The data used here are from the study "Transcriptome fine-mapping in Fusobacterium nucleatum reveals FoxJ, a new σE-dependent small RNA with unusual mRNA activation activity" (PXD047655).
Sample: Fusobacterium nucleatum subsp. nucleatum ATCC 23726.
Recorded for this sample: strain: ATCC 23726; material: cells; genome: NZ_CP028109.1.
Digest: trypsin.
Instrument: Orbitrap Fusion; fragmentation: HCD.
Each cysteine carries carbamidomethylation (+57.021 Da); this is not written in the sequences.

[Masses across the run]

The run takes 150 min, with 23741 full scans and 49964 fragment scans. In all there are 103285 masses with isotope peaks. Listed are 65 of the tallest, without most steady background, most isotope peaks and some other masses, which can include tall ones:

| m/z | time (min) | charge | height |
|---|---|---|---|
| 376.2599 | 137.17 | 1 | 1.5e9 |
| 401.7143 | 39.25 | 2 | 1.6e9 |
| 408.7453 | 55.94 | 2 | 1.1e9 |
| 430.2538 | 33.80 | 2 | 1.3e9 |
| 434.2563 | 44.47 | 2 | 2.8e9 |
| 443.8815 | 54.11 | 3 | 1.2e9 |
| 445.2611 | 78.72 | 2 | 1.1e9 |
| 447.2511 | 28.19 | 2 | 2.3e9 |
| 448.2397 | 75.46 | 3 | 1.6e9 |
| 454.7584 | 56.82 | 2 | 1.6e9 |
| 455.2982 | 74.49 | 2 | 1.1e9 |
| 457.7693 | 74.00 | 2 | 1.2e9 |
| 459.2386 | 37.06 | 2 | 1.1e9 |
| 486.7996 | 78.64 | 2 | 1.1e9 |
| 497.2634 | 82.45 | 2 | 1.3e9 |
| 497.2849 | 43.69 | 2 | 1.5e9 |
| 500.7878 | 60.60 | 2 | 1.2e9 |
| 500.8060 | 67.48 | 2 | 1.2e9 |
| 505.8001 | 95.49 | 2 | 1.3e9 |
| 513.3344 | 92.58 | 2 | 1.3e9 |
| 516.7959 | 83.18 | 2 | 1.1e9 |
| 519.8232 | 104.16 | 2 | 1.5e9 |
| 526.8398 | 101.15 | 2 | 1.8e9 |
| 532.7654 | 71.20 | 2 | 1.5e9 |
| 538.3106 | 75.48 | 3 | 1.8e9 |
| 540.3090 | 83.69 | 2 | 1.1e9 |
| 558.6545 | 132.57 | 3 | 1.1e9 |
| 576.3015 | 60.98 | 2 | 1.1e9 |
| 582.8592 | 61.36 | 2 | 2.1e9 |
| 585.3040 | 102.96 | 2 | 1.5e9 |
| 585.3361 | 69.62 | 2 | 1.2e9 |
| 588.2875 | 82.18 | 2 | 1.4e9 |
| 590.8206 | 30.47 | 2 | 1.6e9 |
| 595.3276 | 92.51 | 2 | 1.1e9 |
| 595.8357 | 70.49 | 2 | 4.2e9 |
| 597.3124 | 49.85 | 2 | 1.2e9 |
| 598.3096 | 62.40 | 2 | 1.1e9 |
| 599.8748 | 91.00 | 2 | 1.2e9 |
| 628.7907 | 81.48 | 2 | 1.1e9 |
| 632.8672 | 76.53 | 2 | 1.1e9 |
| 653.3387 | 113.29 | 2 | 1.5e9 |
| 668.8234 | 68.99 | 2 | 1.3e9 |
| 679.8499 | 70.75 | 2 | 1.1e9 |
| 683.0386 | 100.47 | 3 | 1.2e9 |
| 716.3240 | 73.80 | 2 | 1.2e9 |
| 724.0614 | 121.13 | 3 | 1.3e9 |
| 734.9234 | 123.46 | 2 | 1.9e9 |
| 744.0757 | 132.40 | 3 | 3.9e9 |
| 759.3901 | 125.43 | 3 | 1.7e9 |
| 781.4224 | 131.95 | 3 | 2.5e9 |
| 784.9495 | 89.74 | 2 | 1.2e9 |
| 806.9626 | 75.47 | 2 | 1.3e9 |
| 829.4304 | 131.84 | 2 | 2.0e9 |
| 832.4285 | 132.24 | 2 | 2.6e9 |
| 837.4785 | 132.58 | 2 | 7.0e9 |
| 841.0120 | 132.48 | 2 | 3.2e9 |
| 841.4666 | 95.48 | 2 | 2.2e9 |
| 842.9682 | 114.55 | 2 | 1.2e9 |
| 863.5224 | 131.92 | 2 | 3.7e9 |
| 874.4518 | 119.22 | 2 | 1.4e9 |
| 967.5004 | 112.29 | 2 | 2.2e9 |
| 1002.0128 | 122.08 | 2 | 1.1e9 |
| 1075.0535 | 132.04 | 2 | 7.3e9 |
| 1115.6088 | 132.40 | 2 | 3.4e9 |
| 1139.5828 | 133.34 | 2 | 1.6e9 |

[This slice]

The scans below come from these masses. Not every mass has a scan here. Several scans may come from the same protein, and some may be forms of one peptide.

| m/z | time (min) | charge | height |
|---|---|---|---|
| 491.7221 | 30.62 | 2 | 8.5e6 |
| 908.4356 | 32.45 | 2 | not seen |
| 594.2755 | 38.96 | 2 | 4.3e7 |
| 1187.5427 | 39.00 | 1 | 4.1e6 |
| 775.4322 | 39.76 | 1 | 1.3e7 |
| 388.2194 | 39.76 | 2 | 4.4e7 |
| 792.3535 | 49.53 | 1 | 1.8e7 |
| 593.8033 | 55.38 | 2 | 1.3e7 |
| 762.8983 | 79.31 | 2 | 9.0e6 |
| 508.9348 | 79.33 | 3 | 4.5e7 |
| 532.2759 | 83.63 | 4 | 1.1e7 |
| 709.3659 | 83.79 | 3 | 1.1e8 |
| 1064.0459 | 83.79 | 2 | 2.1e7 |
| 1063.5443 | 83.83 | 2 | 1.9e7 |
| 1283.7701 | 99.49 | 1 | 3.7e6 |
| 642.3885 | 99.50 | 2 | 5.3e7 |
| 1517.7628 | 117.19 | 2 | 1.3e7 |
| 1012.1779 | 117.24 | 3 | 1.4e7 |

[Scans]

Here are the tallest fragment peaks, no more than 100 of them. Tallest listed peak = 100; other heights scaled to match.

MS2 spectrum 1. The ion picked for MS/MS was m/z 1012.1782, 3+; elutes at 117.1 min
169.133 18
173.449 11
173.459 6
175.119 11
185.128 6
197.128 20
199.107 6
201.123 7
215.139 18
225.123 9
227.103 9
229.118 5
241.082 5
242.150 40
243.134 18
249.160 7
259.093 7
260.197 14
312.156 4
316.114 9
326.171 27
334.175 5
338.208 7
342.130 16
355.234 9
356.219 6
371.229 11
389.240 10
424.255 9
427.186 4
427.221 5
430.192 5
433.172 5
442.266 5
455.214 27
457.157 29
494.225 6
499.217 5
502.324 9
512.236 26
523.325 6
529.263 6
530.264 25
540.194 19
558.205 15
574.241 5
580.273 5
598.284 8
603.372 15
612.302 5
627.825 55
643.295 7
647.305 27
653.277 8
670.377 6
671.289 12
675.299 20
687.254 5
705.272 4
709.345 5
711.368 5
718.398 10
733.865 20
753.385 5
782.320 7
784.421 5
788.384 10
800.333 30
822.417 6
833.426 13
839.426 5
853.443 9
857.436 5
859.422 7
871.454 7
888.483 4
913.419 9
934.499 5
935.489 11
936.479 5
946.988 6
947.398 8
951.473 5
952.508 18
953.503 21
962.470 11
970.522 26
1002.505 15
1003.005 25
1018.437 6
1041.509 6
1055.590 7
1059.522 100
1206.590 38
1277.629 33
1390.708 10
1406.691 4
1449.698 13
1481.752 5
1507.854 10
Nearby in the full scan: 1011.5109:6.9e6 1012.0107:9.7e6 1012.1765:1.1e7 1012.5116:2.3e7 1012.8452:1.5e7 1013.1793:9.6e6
ID: LQISLDNSVPVEEGYIAFPEDDTIEIK
Probability correct: 99%
Alternative assignments: none
Explained peaks: 260.20 y2, 389.24 y3, 502.32 y4, 603.37 y5, 718.40 y6, 833.43 y7, 962.47 y8, 1059.52 y9, 530.26 y9++, 1206.59 y10, 1277.63 y11, 1390.71 y12, 242.15 b2, 355.23 b3, 442.27 b4, 670.38 b6, 784.42 b7, 871.45 b8, 970.52 b9, 1481.75 b14, 371.23 y3-H2O, 1041.51 y9-H2O, 225.12 b2-NH3, 338.21 b3-NH3, 424.26 b4-H2O, 853.44 b8-H2O, 952.51 b9-H2O, 953.50 b9-NH3, 316.11 internal-EEG, 326.17 internal-PVE, 334.18 internal-GYI, 342.13 internal-PED, 356.22 internal-IEI, 430.19 internal-SLDN, 455.21 internal-PVEE, 457.16 internal-PEDD, 512.24 internal-PVEEG, 558.21 internal-PEDDT, 671.29 internal-PEDDTI, 675.30 internal-PVEEGY

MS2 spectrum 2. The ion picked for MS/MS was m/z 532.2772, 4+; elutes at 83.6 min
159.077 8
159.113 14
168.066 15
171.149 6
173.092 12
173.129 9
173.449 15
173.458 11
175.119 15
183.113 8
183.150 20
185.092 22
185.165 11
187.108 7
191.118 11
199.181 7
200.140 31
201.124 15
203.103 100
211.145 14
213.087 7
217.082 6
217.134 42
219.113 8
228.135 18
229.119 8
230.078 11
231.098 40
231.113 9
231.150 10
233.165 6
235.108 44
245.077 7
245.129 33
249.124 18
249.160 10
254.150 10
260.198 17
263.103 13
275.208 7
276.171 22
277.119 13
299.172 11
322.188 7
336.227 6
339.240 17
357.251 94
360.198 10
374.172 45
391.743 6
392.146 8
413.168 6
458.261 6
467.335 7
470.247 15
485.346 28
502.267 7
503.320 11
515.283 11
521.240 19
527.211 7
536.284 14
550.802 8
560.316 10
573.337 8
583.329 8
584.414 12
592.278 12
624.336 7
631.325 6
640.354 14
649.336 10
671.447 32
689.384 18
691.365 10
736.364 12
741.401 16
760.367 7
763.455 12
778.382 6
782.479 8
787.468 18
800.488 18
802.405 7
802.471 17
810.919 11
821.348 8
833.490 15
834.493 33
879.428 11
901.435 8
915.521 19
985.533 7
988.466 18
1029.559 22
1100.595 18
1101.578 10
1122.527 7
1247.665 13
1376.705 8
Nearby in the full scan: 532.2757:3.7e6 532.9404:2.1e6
ID: TEFKPFEFANDESVKPIK
Probability correct: 99%
Alternative assignments: none
Explained peaks: 260.20 y2, 357.25 y3, 485.35 y4, 584.41 y5, 671.45 y6, 336.23 y6++, 800.49 y7, 915.52 y8, 458.26 y8++, 1029.56 y9, 515.28 y9++, 1100.60 y10, 550.80 y10++, 1247.67 y11, 624.34 y11++, 1376.71 y12, 810.92 y14++, 231.10 b2, 879.43 b7, 339.24 y3-H2O, 467.34 y4-H2O, 782.48 y7-H2O, 391.74 y7-H2O++, 802.41 y14-NH3++, 213.09 b2-H2O, 203.10 a2, 374.17 internal-PFE, 502.27 internal-EFKP, 521.24 internal-PFEF, 592.28 internal-PFEFA

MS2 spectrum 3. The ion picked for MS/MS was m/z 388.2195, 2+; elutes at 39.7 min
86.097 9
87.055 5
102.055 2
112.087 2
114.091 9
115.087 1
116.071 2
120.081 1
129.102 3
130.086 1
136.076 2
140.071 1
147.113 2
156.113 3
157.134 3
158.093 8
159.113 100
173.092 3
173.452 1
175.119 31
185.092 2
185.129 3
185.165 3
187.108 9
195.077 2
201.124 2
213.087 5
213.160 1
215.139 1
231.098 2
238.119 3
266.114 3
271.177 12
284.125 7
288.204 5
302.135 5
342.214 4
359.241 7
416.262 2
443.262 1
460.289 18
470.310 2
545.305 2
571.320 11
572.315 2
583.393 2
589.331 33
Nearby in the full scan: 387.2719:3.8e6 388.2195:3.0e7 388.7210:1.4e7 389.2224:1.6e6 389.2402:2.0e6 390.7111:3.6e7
ID: SVETALR
Probability correct: 99%
Alternative assignments: none
Explained peaks: 175.12 y1, 288.20 y2, 359.24 y3, 460.29 y4, 589.33 y5, 187.11 b2, 158.09 y1-NH3, 271.18 y2-NH3, 342.21 y3-NH3, 443.26 y4-NH3, 571.32 y5-H2O, 159.11 a2, 157.13 internal-AL-CO, 173.09 internal-TA, 185.13 internal-AL, 213.09 internal-ET-H2O, 231.10 internal-ET, 284.13 internal-ETA-H2O, 302.14 internal-ETA, 86.10 Imm-L/I, 102.06 Imm-E, 112.09 Imm-R-NH3

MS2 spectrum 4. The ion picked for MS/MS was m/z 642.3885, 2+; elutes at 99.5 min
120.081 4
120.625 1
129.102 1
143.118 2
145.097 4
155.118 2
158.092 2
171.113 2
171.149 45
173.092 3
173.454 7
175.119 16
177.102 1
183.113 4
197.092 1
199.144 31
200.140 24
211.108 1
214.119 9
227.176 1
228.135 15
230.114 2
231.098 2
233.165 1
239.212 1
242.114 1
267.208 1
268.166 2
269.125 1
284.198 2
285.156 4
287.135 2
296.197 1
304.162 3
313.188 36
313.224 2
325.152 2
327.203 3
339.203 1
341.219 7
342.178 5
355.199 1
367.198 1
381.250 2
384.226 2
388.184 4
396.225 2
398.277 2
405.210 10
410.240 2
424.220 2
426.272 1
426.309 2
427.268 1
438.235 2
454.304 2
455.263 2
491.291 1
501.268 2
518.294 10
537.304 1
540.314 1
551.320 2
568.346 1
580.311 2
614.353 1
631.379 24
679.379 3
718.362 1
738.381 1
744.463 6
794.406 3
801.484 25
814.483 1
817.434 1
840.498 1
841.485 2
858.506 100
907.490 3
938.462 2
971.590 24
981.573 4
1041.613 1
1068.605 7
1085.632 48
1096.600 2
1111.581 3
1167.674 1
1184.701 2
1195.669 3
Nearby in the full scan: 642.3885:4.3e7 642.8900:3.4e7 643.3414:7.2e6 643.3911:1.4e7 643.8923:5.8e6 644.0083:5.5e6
ID: VVNLGGILITER
Probability correct: 99%
Alternative assignments: none
Explained peaks: 175.12 y1, 304.16 y2, 405.21 y3, 518.29 y4, 631.38 y5, 744.46 y6, 801.48 y7, 858.51 y8, 971.59 y9, 1085.63 y10, 1184.70 y11, 199.14 b2, 313.19 b3, 426.27 b4, 540.31 b6, 158.09 y1-NH3, 287.14 y2-NH3, 388.18 y3-NH3, 501.27 y4-NH3, 614.35 y5-NH3, 840.50 y8-H2O, 841.49 y8-NH3, 1068.61 y10-NH3, 1167.67 y11-NH3, 171.15 a2, 398.28 a4, 143.12 internal-LG-CO, 171.11 internal-LG, 200.14 internal-NL-CO, 214.12 internal-VN, 227.18 internal-IL, 228.14 internal-NL, 231.10 internal-TE, 284.20 internal-GIL, 285.16 internal-NLG, 327.20 internal-VNL, 341.22 internal-LGGI, 342.18 internal-NLGG, 384.23 internal-VNLG

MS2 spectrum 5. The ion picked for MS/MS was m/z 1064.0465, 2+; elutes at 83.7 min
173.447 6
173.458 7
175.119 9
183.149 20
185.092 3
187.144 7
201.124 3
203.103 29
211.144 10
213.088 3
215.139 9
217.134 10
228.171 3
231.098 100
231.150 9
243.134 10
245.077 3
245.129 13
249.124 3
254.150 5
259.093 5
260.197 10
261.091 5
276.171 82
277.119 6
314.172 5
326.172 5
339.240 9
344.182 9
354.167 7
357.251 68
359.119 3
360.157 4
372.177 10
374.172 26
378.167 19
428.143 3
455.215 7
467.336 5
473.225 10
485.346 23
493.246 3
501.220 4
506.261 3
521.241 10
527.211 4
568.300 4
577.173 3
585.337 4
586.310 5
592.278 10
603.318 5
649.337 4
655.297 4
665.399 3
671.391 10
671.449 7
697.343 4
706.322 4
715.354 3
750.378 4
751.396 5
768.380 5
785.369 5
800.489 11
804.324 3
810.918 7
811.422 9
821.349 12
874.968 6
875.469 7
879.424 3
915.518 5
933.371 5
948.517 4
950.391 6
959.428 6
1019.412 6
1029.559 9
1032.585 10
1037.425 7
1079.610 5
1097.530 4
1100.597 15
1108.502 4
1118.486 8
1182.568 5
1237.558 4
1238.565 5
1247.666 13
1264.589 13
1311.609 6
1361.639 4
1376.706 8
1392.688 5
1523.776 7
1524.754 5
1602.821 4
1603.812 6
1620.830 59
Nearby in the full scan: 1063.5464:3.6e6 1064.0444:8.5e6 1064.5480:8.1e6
ID: TEFKPFEFANDESVKPIK as its M+1 isotope
Probability correct: 99%
Alternative assignments: none
Explained peaks: 260.20 y2, 357.25 y3, 485.35 y4, 671.45 y6, 800.49 y7, 915.52 y8, 1029.56 y9, 1100.60 y10, 1247.67 y11, 1376.71 y12, 1523.78 y13, 1620.83 y14, 810.92 y14++, 874.97 y15++, 231.10 b2, 378.17 b3, 506.26 b4, 603.32 b5, 750.38 b6, 879.42 b7, 1097.53 b9, 339.24 y3-H2O, 467.34 y4-H2O, 1602.82 y14-H2O, 1603.81 y14-NH3, 213.09 b2-H2O, 360.16 b3-H2O, 655.30 b11-NH3++, 203.10 a2, 183.15 internal-PI-CO, 211.14 internal-PI, 217.13 internal-PF-CO, 228.17 internal-VK, 245.08 internal-DE, 245.13 internal-PF, 249.12 internal-EF-CO, 276.17 internal-FK, 277.12 internal-EF, 359.12 internal-NDE, 374.17 internal-PFE, 521.24 internal-PFEF, 592.28 internal-PFEFA, 706.32 internal-PFEFAN, 811.42 y14++ iso1, 875.47 y15++ iso1

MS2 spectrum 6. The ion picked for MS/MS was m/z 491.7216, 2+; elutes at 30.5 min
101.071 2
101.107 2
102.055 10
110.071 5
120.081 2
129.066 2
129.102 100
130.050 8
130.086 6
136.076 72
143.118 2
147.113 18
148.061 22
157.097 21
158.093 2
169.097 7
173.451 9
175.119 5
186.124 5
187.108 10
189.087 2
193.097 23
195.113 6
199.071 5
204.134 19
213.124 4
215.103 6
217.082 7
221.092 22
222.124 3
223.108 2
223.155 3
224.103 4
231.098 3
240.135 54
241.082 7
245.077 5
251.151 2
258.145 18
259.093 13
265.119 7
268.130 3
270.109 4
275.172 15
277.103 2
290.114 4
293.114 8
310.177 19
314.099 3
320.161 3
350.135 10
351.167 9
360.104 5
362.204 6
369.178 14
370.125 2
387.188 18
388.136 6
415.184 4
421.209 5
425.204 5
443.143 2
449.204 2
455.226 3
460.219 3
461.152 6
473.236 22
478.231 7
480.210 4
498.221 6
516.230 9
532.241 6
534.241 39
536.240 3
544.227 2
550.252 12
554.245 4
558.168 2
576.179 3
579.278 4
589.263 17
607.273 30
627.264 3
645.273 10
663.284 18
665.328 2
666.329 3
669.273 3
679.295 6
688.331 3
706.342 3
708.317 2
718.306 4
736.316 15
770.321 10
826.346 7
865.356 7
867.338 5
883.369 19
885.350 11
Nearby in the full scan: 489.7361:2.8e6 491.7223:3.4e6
ID: VGYEKEEE
Probability correct: 99%
Alternative assignments: none
Explained peaks: 148.06 y1, 277.10 y2, 534.24 y4, 663.28 y5, 826.35 y6, 883.37 y7, 157.10 b2, 320.16 b3, 449.20 b4, 706.34 b6, 130.05 y1-H2O, 259.09 y2-H2O, 388.14 y3-H2O, 516.23 y4-H2O, 645.27 y5-H2O, 865.36 y7-H2O, 688.33 b6-H2O, 129.10 a2, 421.21 a4, 350.14 internal-GYE, 369.18 internal-EKE-H2O, 387.19 internal-EKE, 478.23 internal-GYEK, 550.25 internal-YEKE, 101.11 Imm-K, 102.06 Imm-E, 136.08 Imm-Y
Further peaks fit a co-eluting peptide: VDTDEDYK, charge 2, m/z 492.71; its peaks: 147.11 y1, 215.10 b2, 310.18 y2, 425.20 y3, 554.25 y4, 669.27 y5, 770.32 y6, 885.35 y7

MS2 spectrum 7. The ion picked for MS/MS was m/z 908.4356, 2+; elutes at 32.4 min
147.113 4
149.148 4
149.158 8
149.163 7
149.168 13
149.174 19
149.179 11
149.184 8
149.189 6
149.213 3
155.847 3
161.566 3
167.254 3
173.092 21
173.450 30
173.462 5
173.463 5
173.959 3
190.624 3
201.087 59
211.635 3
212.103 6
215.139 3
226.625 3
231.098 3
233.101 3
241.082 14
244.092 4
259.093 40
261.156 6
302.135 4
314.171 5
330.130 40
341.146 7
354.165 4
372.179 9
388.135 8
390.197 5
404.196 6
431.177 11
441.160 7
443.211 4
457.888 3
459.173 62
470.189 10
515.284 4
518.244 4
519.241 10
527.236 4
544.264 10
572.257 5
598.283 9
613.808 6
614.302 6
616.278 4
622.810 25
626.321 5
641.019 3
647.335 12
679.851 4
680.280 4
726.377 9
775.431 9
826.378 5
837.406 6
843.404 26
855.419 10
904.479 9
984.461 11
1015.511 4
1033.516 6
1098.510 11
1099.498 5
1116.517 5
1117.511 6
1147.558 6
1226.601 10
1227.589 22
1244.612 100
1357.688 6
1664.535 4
ID: AEEEIPNEEKKEENK
Probability correct: 99%
Alternative assignments: none
Explained peaks: 147.11 y1, 261.16 y2, 390.20 y3, 519.24 y4, 647.34 y5, 775.43 y6, 904.48 y7, 1033.52 y8, 1147.56 y9, 1244.61 y10, 622.81 y10++, 1357.69 y11, 201.09 b2, 330.13 b3, 459.17 b4, 572.26 b5, 1015.51 y8-H2O, 1226.60 y10-H2O, 1227.59 y10-NH3, 613.81 y10-H2O++, 614.30 y10-NH3++, 441.16 b4-H2O, 826.38 b14-H2O++, 173.09 a2, 302.14 a3, 431.18 a4, 544.26 a5, 212.10 internal-PN, 231.10 internal-EE-CO, 241.08 internal-EE-H2O, 244.09 internal-NE, 259.09 internal-EE, 341.15 internal-PNE, 354.17 internal-EEI-H2O, 372.18 internal-EEI, 388.14 internal-EEE, 470.19 internal-PNEE, 515.28 internal-EEKK, 598.28 internal-PNEEK, 726.38 internal-PNEEKK

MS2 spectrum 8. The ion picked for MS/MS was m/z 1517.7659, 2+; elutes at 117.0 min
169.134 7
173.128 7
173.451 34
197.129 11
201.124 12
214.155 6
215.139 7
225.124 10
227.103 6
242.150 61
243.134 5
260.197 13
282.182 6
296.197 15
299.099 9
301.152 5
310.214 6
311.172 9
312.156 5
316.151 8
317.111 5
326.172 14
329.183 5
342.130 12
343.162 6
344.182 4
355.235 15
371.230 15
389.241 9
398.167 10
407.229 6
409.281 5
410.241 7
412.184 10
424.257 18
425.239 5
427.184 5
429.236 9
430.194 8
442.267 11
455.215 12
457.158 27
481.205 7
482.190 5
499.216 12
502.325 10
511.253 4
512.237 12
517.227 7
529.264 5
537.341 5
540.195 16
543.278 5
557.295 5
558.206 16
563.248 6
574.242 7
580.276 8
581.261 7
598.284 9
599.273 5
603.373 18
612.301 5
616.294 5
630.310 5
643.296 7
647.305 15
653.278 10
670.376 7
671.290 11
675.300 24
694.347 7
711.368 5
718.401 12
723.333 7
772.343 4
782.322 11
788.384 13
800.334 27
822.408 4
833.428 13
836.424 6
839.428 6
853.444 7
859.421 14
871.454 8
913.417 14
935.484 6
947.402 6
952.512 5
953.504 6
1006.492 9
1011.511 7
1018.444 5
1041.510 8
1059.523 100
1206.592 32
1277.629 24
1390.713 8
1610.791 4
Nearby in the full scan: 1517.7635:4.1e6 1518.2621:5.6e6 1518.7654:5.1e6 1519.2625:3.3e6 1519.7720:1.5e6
The same neutral mass as scan 1, at another charge and at about the same time. Shared peaks include that scan's y4, y5, y6, y7, y9, y10, y11 and y12.
ID: LQISLDNSVPVEEGYIAFPEDDTIEIK
Probability correct: 99%
Alternative assignments: none
Explained peaks: 260.20 y2, 389.24 y3, 502.33 y4, 603.37 y5, 718.40 y6, 833.43 y7, 1059.52 y9, 1206.59 y10, 1277.63 y11, 1390.71 y12, 1610.79 y14, 242.15 b2, 355.24 b3, 442.27 b4, 670.38 b6, 871.45 b8, 371.23 y3-H2O, 1041.51 y9-H2O, 225.12 b2-NH3, 424.26 b4-H2O, 425.24 b4-NH3, 537.34 b5-H2O, 853.44 b8-H2O, 952.51 b9-H2O, 953.50 b9-NH3, 214.16 a2, 296.20 internal-VPV, 299.10 internal-DNS-H2O, 301.15 internal-NSV, 311.17 internal-QIS-H2O, 316.15 internal-SLD, 317.11 internal-DNS, 326.17 internal-PVE, 329.18 internal-QIS, 342.13 internal-PED, 343.16 internal-LDN, 344.18 internal-TIE, 429.24 internal-ISLD, 430.19 internal-SLDN, 455.22 internal-PVEE, 457.16 internal-PEDD, 512.24 internal-PVEEG, 558.21 internal-PEDDT, 671.29 internal-PEDDTI, 675.30 internal-PVEEGY

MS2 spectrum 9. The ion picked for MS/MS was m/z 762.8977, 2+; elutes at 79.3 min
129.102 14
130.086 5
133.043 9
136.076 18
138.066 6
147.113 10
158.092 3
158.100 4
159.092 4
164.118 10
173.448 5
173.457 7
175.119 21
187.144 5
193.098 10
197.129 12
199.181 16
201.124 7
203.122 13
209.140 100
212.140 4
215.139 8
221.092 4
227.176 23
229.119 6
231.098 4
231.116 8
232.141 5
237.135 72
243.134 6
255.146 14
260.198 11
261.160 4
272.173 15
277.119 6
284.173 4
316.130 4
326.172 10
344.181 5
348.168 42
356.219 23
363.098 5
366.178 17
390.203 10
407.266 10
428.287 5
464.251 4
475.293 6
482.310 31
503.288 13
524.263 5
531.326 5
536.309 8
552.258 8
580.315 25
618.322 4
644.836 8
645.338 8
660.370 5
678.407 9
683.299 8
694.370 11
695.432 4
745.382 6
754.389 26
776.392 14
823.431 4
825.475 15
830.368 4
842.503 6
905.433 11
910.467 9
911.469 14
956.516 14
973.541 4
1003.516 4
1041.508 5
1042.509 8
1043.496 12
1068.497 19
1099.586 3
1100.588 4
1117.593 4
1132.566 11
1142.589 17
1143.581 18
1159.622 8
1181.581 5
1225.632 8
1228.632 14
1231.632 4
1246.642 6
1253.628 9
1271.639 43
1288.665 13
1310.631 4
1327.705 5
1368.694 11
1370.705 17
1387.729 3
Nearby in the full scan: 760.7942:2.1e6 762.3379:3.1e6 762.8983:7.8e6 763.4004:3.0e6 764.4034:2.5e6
ID: HVEWMFGRPIPR
Probability correct: 99%
Alternative assignments: none
Explained peaks: 175.12 y1, 272.17 y2, 482.31 y4, 695.43 y6, 842.50 y7, 973.54 y8, 1159.62 y9, 580.32 y9++, 1288.67 y10, 644.84 y10++, 1387.73 y11, 694.37 y11++, 237.14 b2, 366.18 b3, 552.26 b4, 683.30 b5, 830.37 b6, 1043.50 b8, 1253.63 b10, 158.09 y1-NH3, 255.15 y2-NH3, 678.41 y6-NH3, 825.48 y7-NH3, 956.52 y8-NH3, 1142.59 y9-NH3, 1271.64 y10-NH3, 1370.71 y11-NH3, 348.17 b3-H2O, 209.14 a2, 524.26 a4, 1225.63 a10, 754.39 p-NH3++, 201.12 internal-VE-CO, 229.12 internal-VE, 316.13 internal-EW, 159.09 Imm-W, 645.34 y10++ iso1
Further peaks fit a co-eluting peptide: GYCTMSYESVIGR, charge 2, m/z 761.84; its peaks: 221.09 b2, 232.14 y2, 531.33 y5, 660.37 y6, 823.43 y7, 910.47 y8, 1041.51 y9

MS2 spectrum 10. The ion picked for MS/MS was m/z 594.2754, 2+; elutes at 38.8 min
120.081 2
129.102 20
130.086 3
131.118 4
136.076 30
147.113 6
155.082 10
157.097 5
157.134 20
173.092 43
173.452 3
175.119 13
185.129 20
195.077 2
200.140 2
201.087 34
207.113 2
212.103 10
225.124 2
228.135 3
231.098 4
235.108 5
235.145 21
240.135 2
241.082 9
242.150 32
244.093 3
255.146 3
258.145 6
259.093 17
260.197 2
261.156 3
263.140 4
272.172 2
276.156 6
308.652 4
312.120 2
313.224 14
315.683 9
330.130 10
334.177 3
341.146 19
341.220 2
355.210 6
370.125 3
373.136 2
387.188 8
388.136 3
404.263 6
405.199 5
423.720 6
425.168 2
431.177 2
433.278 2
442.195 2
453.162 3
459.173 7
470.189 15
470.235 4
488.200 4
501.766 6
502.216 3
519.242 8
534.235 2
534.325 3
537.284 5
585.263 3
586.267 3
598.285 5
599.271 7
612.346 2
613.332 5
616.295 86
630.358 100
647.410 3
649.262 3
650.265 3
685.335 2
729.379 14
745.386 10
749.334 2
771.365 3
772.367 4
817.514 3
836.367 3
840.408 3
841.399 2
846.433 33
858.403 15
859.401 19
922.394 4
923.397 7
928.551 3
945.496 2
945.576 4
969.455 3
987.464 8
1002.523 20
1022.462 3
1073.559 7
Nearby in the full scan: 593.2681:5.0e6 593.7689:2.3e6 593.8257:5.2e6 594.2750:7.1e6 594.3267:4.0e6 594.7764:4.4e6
Relative to scan 7, this peptide measures about 628.32 Da lighter. Shared peaks include scan 7's b2, b3, b4 and y1. Moved by the same mass, divided by the ion's charge: scan 7's y7 to 276.16 (y2 here), y8 to 405.20 (y3 here), y9 to 519.24 (y4 here), y10 to 616.30 (y5 here), y10++ to 308.65 (y5++ here).
ID: AEEEIPNEEK
Probability correct: 99%
Alternative assignments: none
Explained peaks: 147.11 y1, 276.16 y2, 405.20 y3, 519.24 y4, 616.30 y5, 308.65 y5++, 729.38 y6, 987.46 y8, 201.09 b2, 330.13 b3, 459.17 b4, 129.10 y1-H2O, 130.09 y1-NH3, 258.15 y2-H2O, 387.19 y3-H2O, 502.22 y4-NH3, 598.29 y5-H2O, 599.27 y5-NH3, 840.41 y7-H2O, 841.40 y7-NH3, 969.46 y8-H2O, 312.12 b3-H2O, 173.09 a2, 431.18 a4, 341.15 internal-PNE, 370.13 internal-EEE-H2O, 373.14 internal-NEE, 388.14 internal-EEE, 470.19 internal-PNEE
Further peaks fit a co-eluting peptide: LQQAVLTTGKK, charge 2, m/z 593.86; its peaks: 242.15 b2, 433.28 y4, 534.33 y5, 647.41 y6, 817.51 y8, 945.58 y9

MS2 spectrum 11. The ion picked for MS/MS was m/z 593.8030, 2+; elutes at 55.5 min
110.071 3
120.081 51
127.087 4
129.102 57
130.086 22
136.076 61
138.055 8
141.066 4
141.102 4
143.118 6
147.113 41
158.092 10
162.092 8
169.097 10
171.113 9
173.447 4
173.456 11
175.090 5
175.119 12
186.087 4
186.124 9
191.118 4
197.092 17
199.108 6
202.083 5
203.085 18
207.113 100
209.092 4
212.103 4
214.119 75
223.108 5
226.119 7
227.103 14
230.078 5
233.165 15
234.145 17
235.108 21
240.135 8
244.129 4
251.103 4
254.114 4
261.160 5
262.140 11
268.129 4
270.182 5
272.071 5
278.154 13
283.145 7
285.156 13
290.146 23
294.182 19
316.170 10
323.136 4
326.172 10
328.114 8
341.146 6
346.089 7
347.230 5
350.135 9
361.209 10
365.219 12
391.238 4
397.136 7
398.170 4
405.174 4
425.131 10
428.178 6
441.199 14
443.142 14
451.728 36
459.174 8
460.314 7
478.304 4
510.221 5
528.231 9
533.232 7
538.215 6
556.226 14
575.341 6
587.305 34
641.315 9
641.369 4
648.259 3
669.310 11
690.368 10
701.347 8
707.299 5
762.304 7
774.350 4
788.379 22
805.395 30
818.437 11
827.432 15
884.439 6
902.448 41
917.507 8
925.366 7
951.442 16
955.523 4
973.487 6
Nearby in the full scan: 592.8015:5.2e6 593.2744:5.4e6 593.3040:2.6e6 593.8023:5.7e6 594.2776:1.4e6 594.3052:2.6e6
ID: VNAPN[Deamidated]DDLISK
Probability correct: 99%
Alternative assignments: none
Explained peaks: 147.11 y1, 234.15 y2, 347.23 y3, 460.31 y4, 575.34 y5, 690.37 y6, 805.40 y7, 902.45 y8, 451.73 y8++, 973.49 y9, 214.12 b2, 285.16 b3, 129.10 y1-H2O, 130.09 y1-NH3, 884.44 y8-H2O, 197.09 b2-NH3, 268.13 b3-NH3, 186.12 a2, 328.11 internal-PN[Deamidated]D, 346.09 internal-N[Deamidated]DD, 398.17 internal-NAPN[Deamidated], 443.14 internal-PN[Deamidated]DD, 459.17 internal-N[Deamidated]DDL, 556.23 internal-PN[Deamidated]DDL, 669.31 internal-PN[Deamidated]DDLI

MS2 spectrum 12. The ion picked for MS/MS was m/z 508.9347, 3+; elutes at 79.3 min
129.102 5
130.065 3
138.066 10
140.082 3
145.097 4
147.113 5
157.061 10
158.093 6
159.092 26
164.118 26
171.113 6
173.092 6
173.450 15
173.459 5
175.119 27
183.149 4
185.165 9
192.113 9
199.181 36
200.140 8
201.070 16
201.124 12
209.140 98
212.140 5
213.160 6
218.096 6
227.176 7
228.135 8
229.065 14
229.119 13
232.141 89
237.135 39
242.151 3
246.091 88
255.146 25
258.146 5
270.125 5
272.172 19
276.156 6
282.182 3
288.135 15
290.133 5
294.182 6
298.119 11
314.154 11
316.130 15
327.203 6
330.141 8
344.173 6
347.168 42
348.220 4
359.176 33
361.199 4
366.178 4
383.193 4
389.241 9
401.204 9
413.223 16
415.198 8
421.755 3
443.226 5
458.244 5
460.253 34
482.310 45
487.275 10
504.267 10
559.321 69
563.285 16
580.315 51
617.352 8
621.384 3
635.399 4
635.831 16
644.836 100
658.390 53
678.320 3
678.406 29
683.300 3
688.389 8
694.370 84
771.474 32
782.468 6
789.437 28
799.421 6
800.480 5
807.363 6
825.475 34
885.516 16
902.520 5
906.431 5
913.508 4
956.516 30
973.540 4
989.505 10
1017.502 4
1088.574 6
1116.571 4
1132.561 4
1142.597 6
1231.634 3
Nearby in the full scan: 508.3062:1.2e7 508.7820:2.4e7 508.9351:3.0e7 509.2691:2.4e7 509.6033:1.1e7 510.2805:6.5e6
The same neutral mass as scan 9, at another charge and at about the same time. Recurring here: scan 9's b5, y1, y2, y4, y8, y9++, y10++ and y11++.
ID: HVEWMFGRPIPR
Probability correct: 99%
Alternative assignments: none
Explained peaks: 175.12 y1, 272.17 y2, 482.31 y4, 348.22 y6++, 421.76 y7++, 973.54 y8, 487.28 y8++, 580.32 y9++, 644.84 y10++, 694.37 y11++, 237.14 b2, 366.18 b3, 683.30 b5, 158.09 y1-NH3, 255.15 y2-NH3, 621.38 y5-NH3, 678.41 y6-NH3, 825.48 y7-NH3, 956.52 y8-NH3, 1142.60 y9-NH3, 635.83 y10-H2O++, 209.14 a2, 361.20 internal-FGR, 415.20 internal-VEW, 159.09 Imm-W

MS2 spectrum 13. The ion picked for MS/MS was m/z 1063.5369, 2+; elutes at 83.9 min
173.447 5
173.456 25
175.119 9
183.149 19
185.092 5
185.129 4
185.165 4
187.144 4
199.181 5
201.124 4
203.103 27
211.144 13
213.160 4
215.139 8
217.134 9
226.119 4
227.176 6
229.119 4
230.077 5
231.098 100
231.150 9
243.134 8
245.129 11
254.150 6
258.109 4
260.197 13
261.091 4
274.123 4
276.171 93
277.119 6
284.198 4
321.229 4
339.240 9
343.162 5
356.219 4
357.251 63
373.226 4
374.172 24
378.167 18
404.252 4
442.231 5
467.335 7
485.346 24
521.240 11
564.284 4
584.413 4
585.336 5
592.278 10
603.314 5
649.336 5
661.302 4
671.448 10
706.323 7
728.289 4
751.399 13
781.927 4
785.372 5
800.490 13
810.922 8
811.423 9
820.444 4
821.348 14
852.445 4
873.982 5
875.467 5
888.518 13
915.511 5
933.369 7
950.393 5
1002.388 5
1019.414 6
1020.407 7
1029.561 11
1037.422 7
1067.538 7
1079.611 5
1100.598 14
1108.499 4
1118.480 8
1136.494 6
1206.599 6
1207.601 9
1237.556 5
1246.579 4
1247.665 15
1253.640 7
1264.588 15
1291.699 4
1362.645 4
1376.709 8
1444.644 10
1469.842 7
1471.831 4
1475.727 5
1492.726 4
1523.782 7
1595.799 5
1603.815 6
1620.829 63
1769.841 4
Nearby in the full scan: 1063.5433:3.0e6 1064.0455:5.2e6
Same neutral mass as scan 2, in a different charge state and at about the same time. Recurring here: that scan's y6, y7, y8, y9, y10, y11, y12 and y14++.
ID: TEFKPFEFANDESVKPIK
Probability correct: 90%
Alternative assignments: none
Explained peaks: 260.20 y2, 357.25 y3, 485.35 y4, 584.41 y5, 671.45 y6, 800.49 y7, 915.51 y8, 1029.56 y9, 1100.60 y10, 1247.67 y11, 1376.71 y12, 1523.78 y13, 1620.83 y14, 810.92 y14++, 231.10 b2, 378.17 b3, 603.31 b5, 1769.84 b15, 339.24 y3-H2O, 467.34 y4-H2O, 1603.82 y14-NH3, 203.10 a2, 373.23 internal-FKP, 374.17 internal-PFE, 521.24 internal-PFEF, 592.28 internal-PFEFA, 706.32 internal-PFEFAN, 811.42 y14++ iso1

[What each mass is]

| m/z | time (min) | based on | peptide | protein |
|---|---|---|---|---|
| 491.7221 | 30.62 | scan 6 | VGYEKEEE | rpoZ |
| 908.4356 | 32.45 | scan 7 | AEEEIPNEEKKEENK | Uncharacterized protein (D5RAL0) |
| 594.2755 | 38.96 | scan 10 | AEEEIPNEEK | Uncharacterized protein (D5RAL0) |
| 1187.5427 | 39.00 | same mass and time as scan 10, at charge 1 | AEEEIPNEEK | Uncharacterized protein (D5RAL0) |
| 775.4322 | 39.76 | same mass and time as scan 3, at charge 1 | SVETALR | Uncharacterized protein (D5RAL0) |
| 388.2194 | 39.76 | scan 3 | SVETALR | Uncharacterized protein (D5RAL0) |
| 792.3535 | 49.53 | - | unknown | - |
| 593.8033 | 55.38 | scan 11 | VNAPN[Deamidated]DDLISK | Uncharacterized protein (D5RAL0) |
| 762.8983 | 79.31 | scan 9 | HVEWMFGRPIPR | Uncharacterized protein (D5RAL0) |
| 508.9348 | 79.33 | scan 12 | HVEWMFGRPIPR | Uncharacterized protein (D5RAL0) |
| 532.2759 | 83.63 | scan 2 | TEFKPFEFANDESVKPIK | Uncharacterized protein (D5RAL0) |
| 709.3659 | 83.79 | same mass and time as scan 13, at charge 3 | TEFKPFEFANDESVKPIK | Uncharacterized protein (D5RAL0) |
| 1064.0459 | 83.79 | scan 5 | TEFKPFEFANDESVKPIK as its M+1 isotope | Uncharacterized protein (D5RAL0) |
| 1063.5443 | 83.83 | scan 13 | TEFKPFEFANDESVKPIK | Uncharacterized protein (D5RAL0) |
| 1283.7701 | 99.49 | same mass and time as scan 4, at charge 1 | VVNLGGILITER | Uncharacterized protein (D5RAL0) |
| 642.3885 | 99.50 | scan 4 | VVNLGGILITER | Uncharacterized protein (D5RAL0) |
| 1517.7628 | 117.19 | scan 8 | LQISLDNSVPVEEGYIAFPEDDTIEIK | Uncharacterized protein (D5RAL0) |
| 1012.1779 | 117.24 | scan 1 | LQISLDNSVPVEEGYIAFPEDDTIEIK | Uncharacterized protein (D5RAL0) |

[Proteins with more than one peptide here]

- Scans 1, 2, 3, 4, 5, 7, 8, 9, 10, 11, 12 and 13: 8 peptides of Uncharacterized protein (HMPREF0397_0245, D5RAL0). These scans cover residues 5-11, 62-72, 88-99, 154-198 and 210-236 of its 236 residues.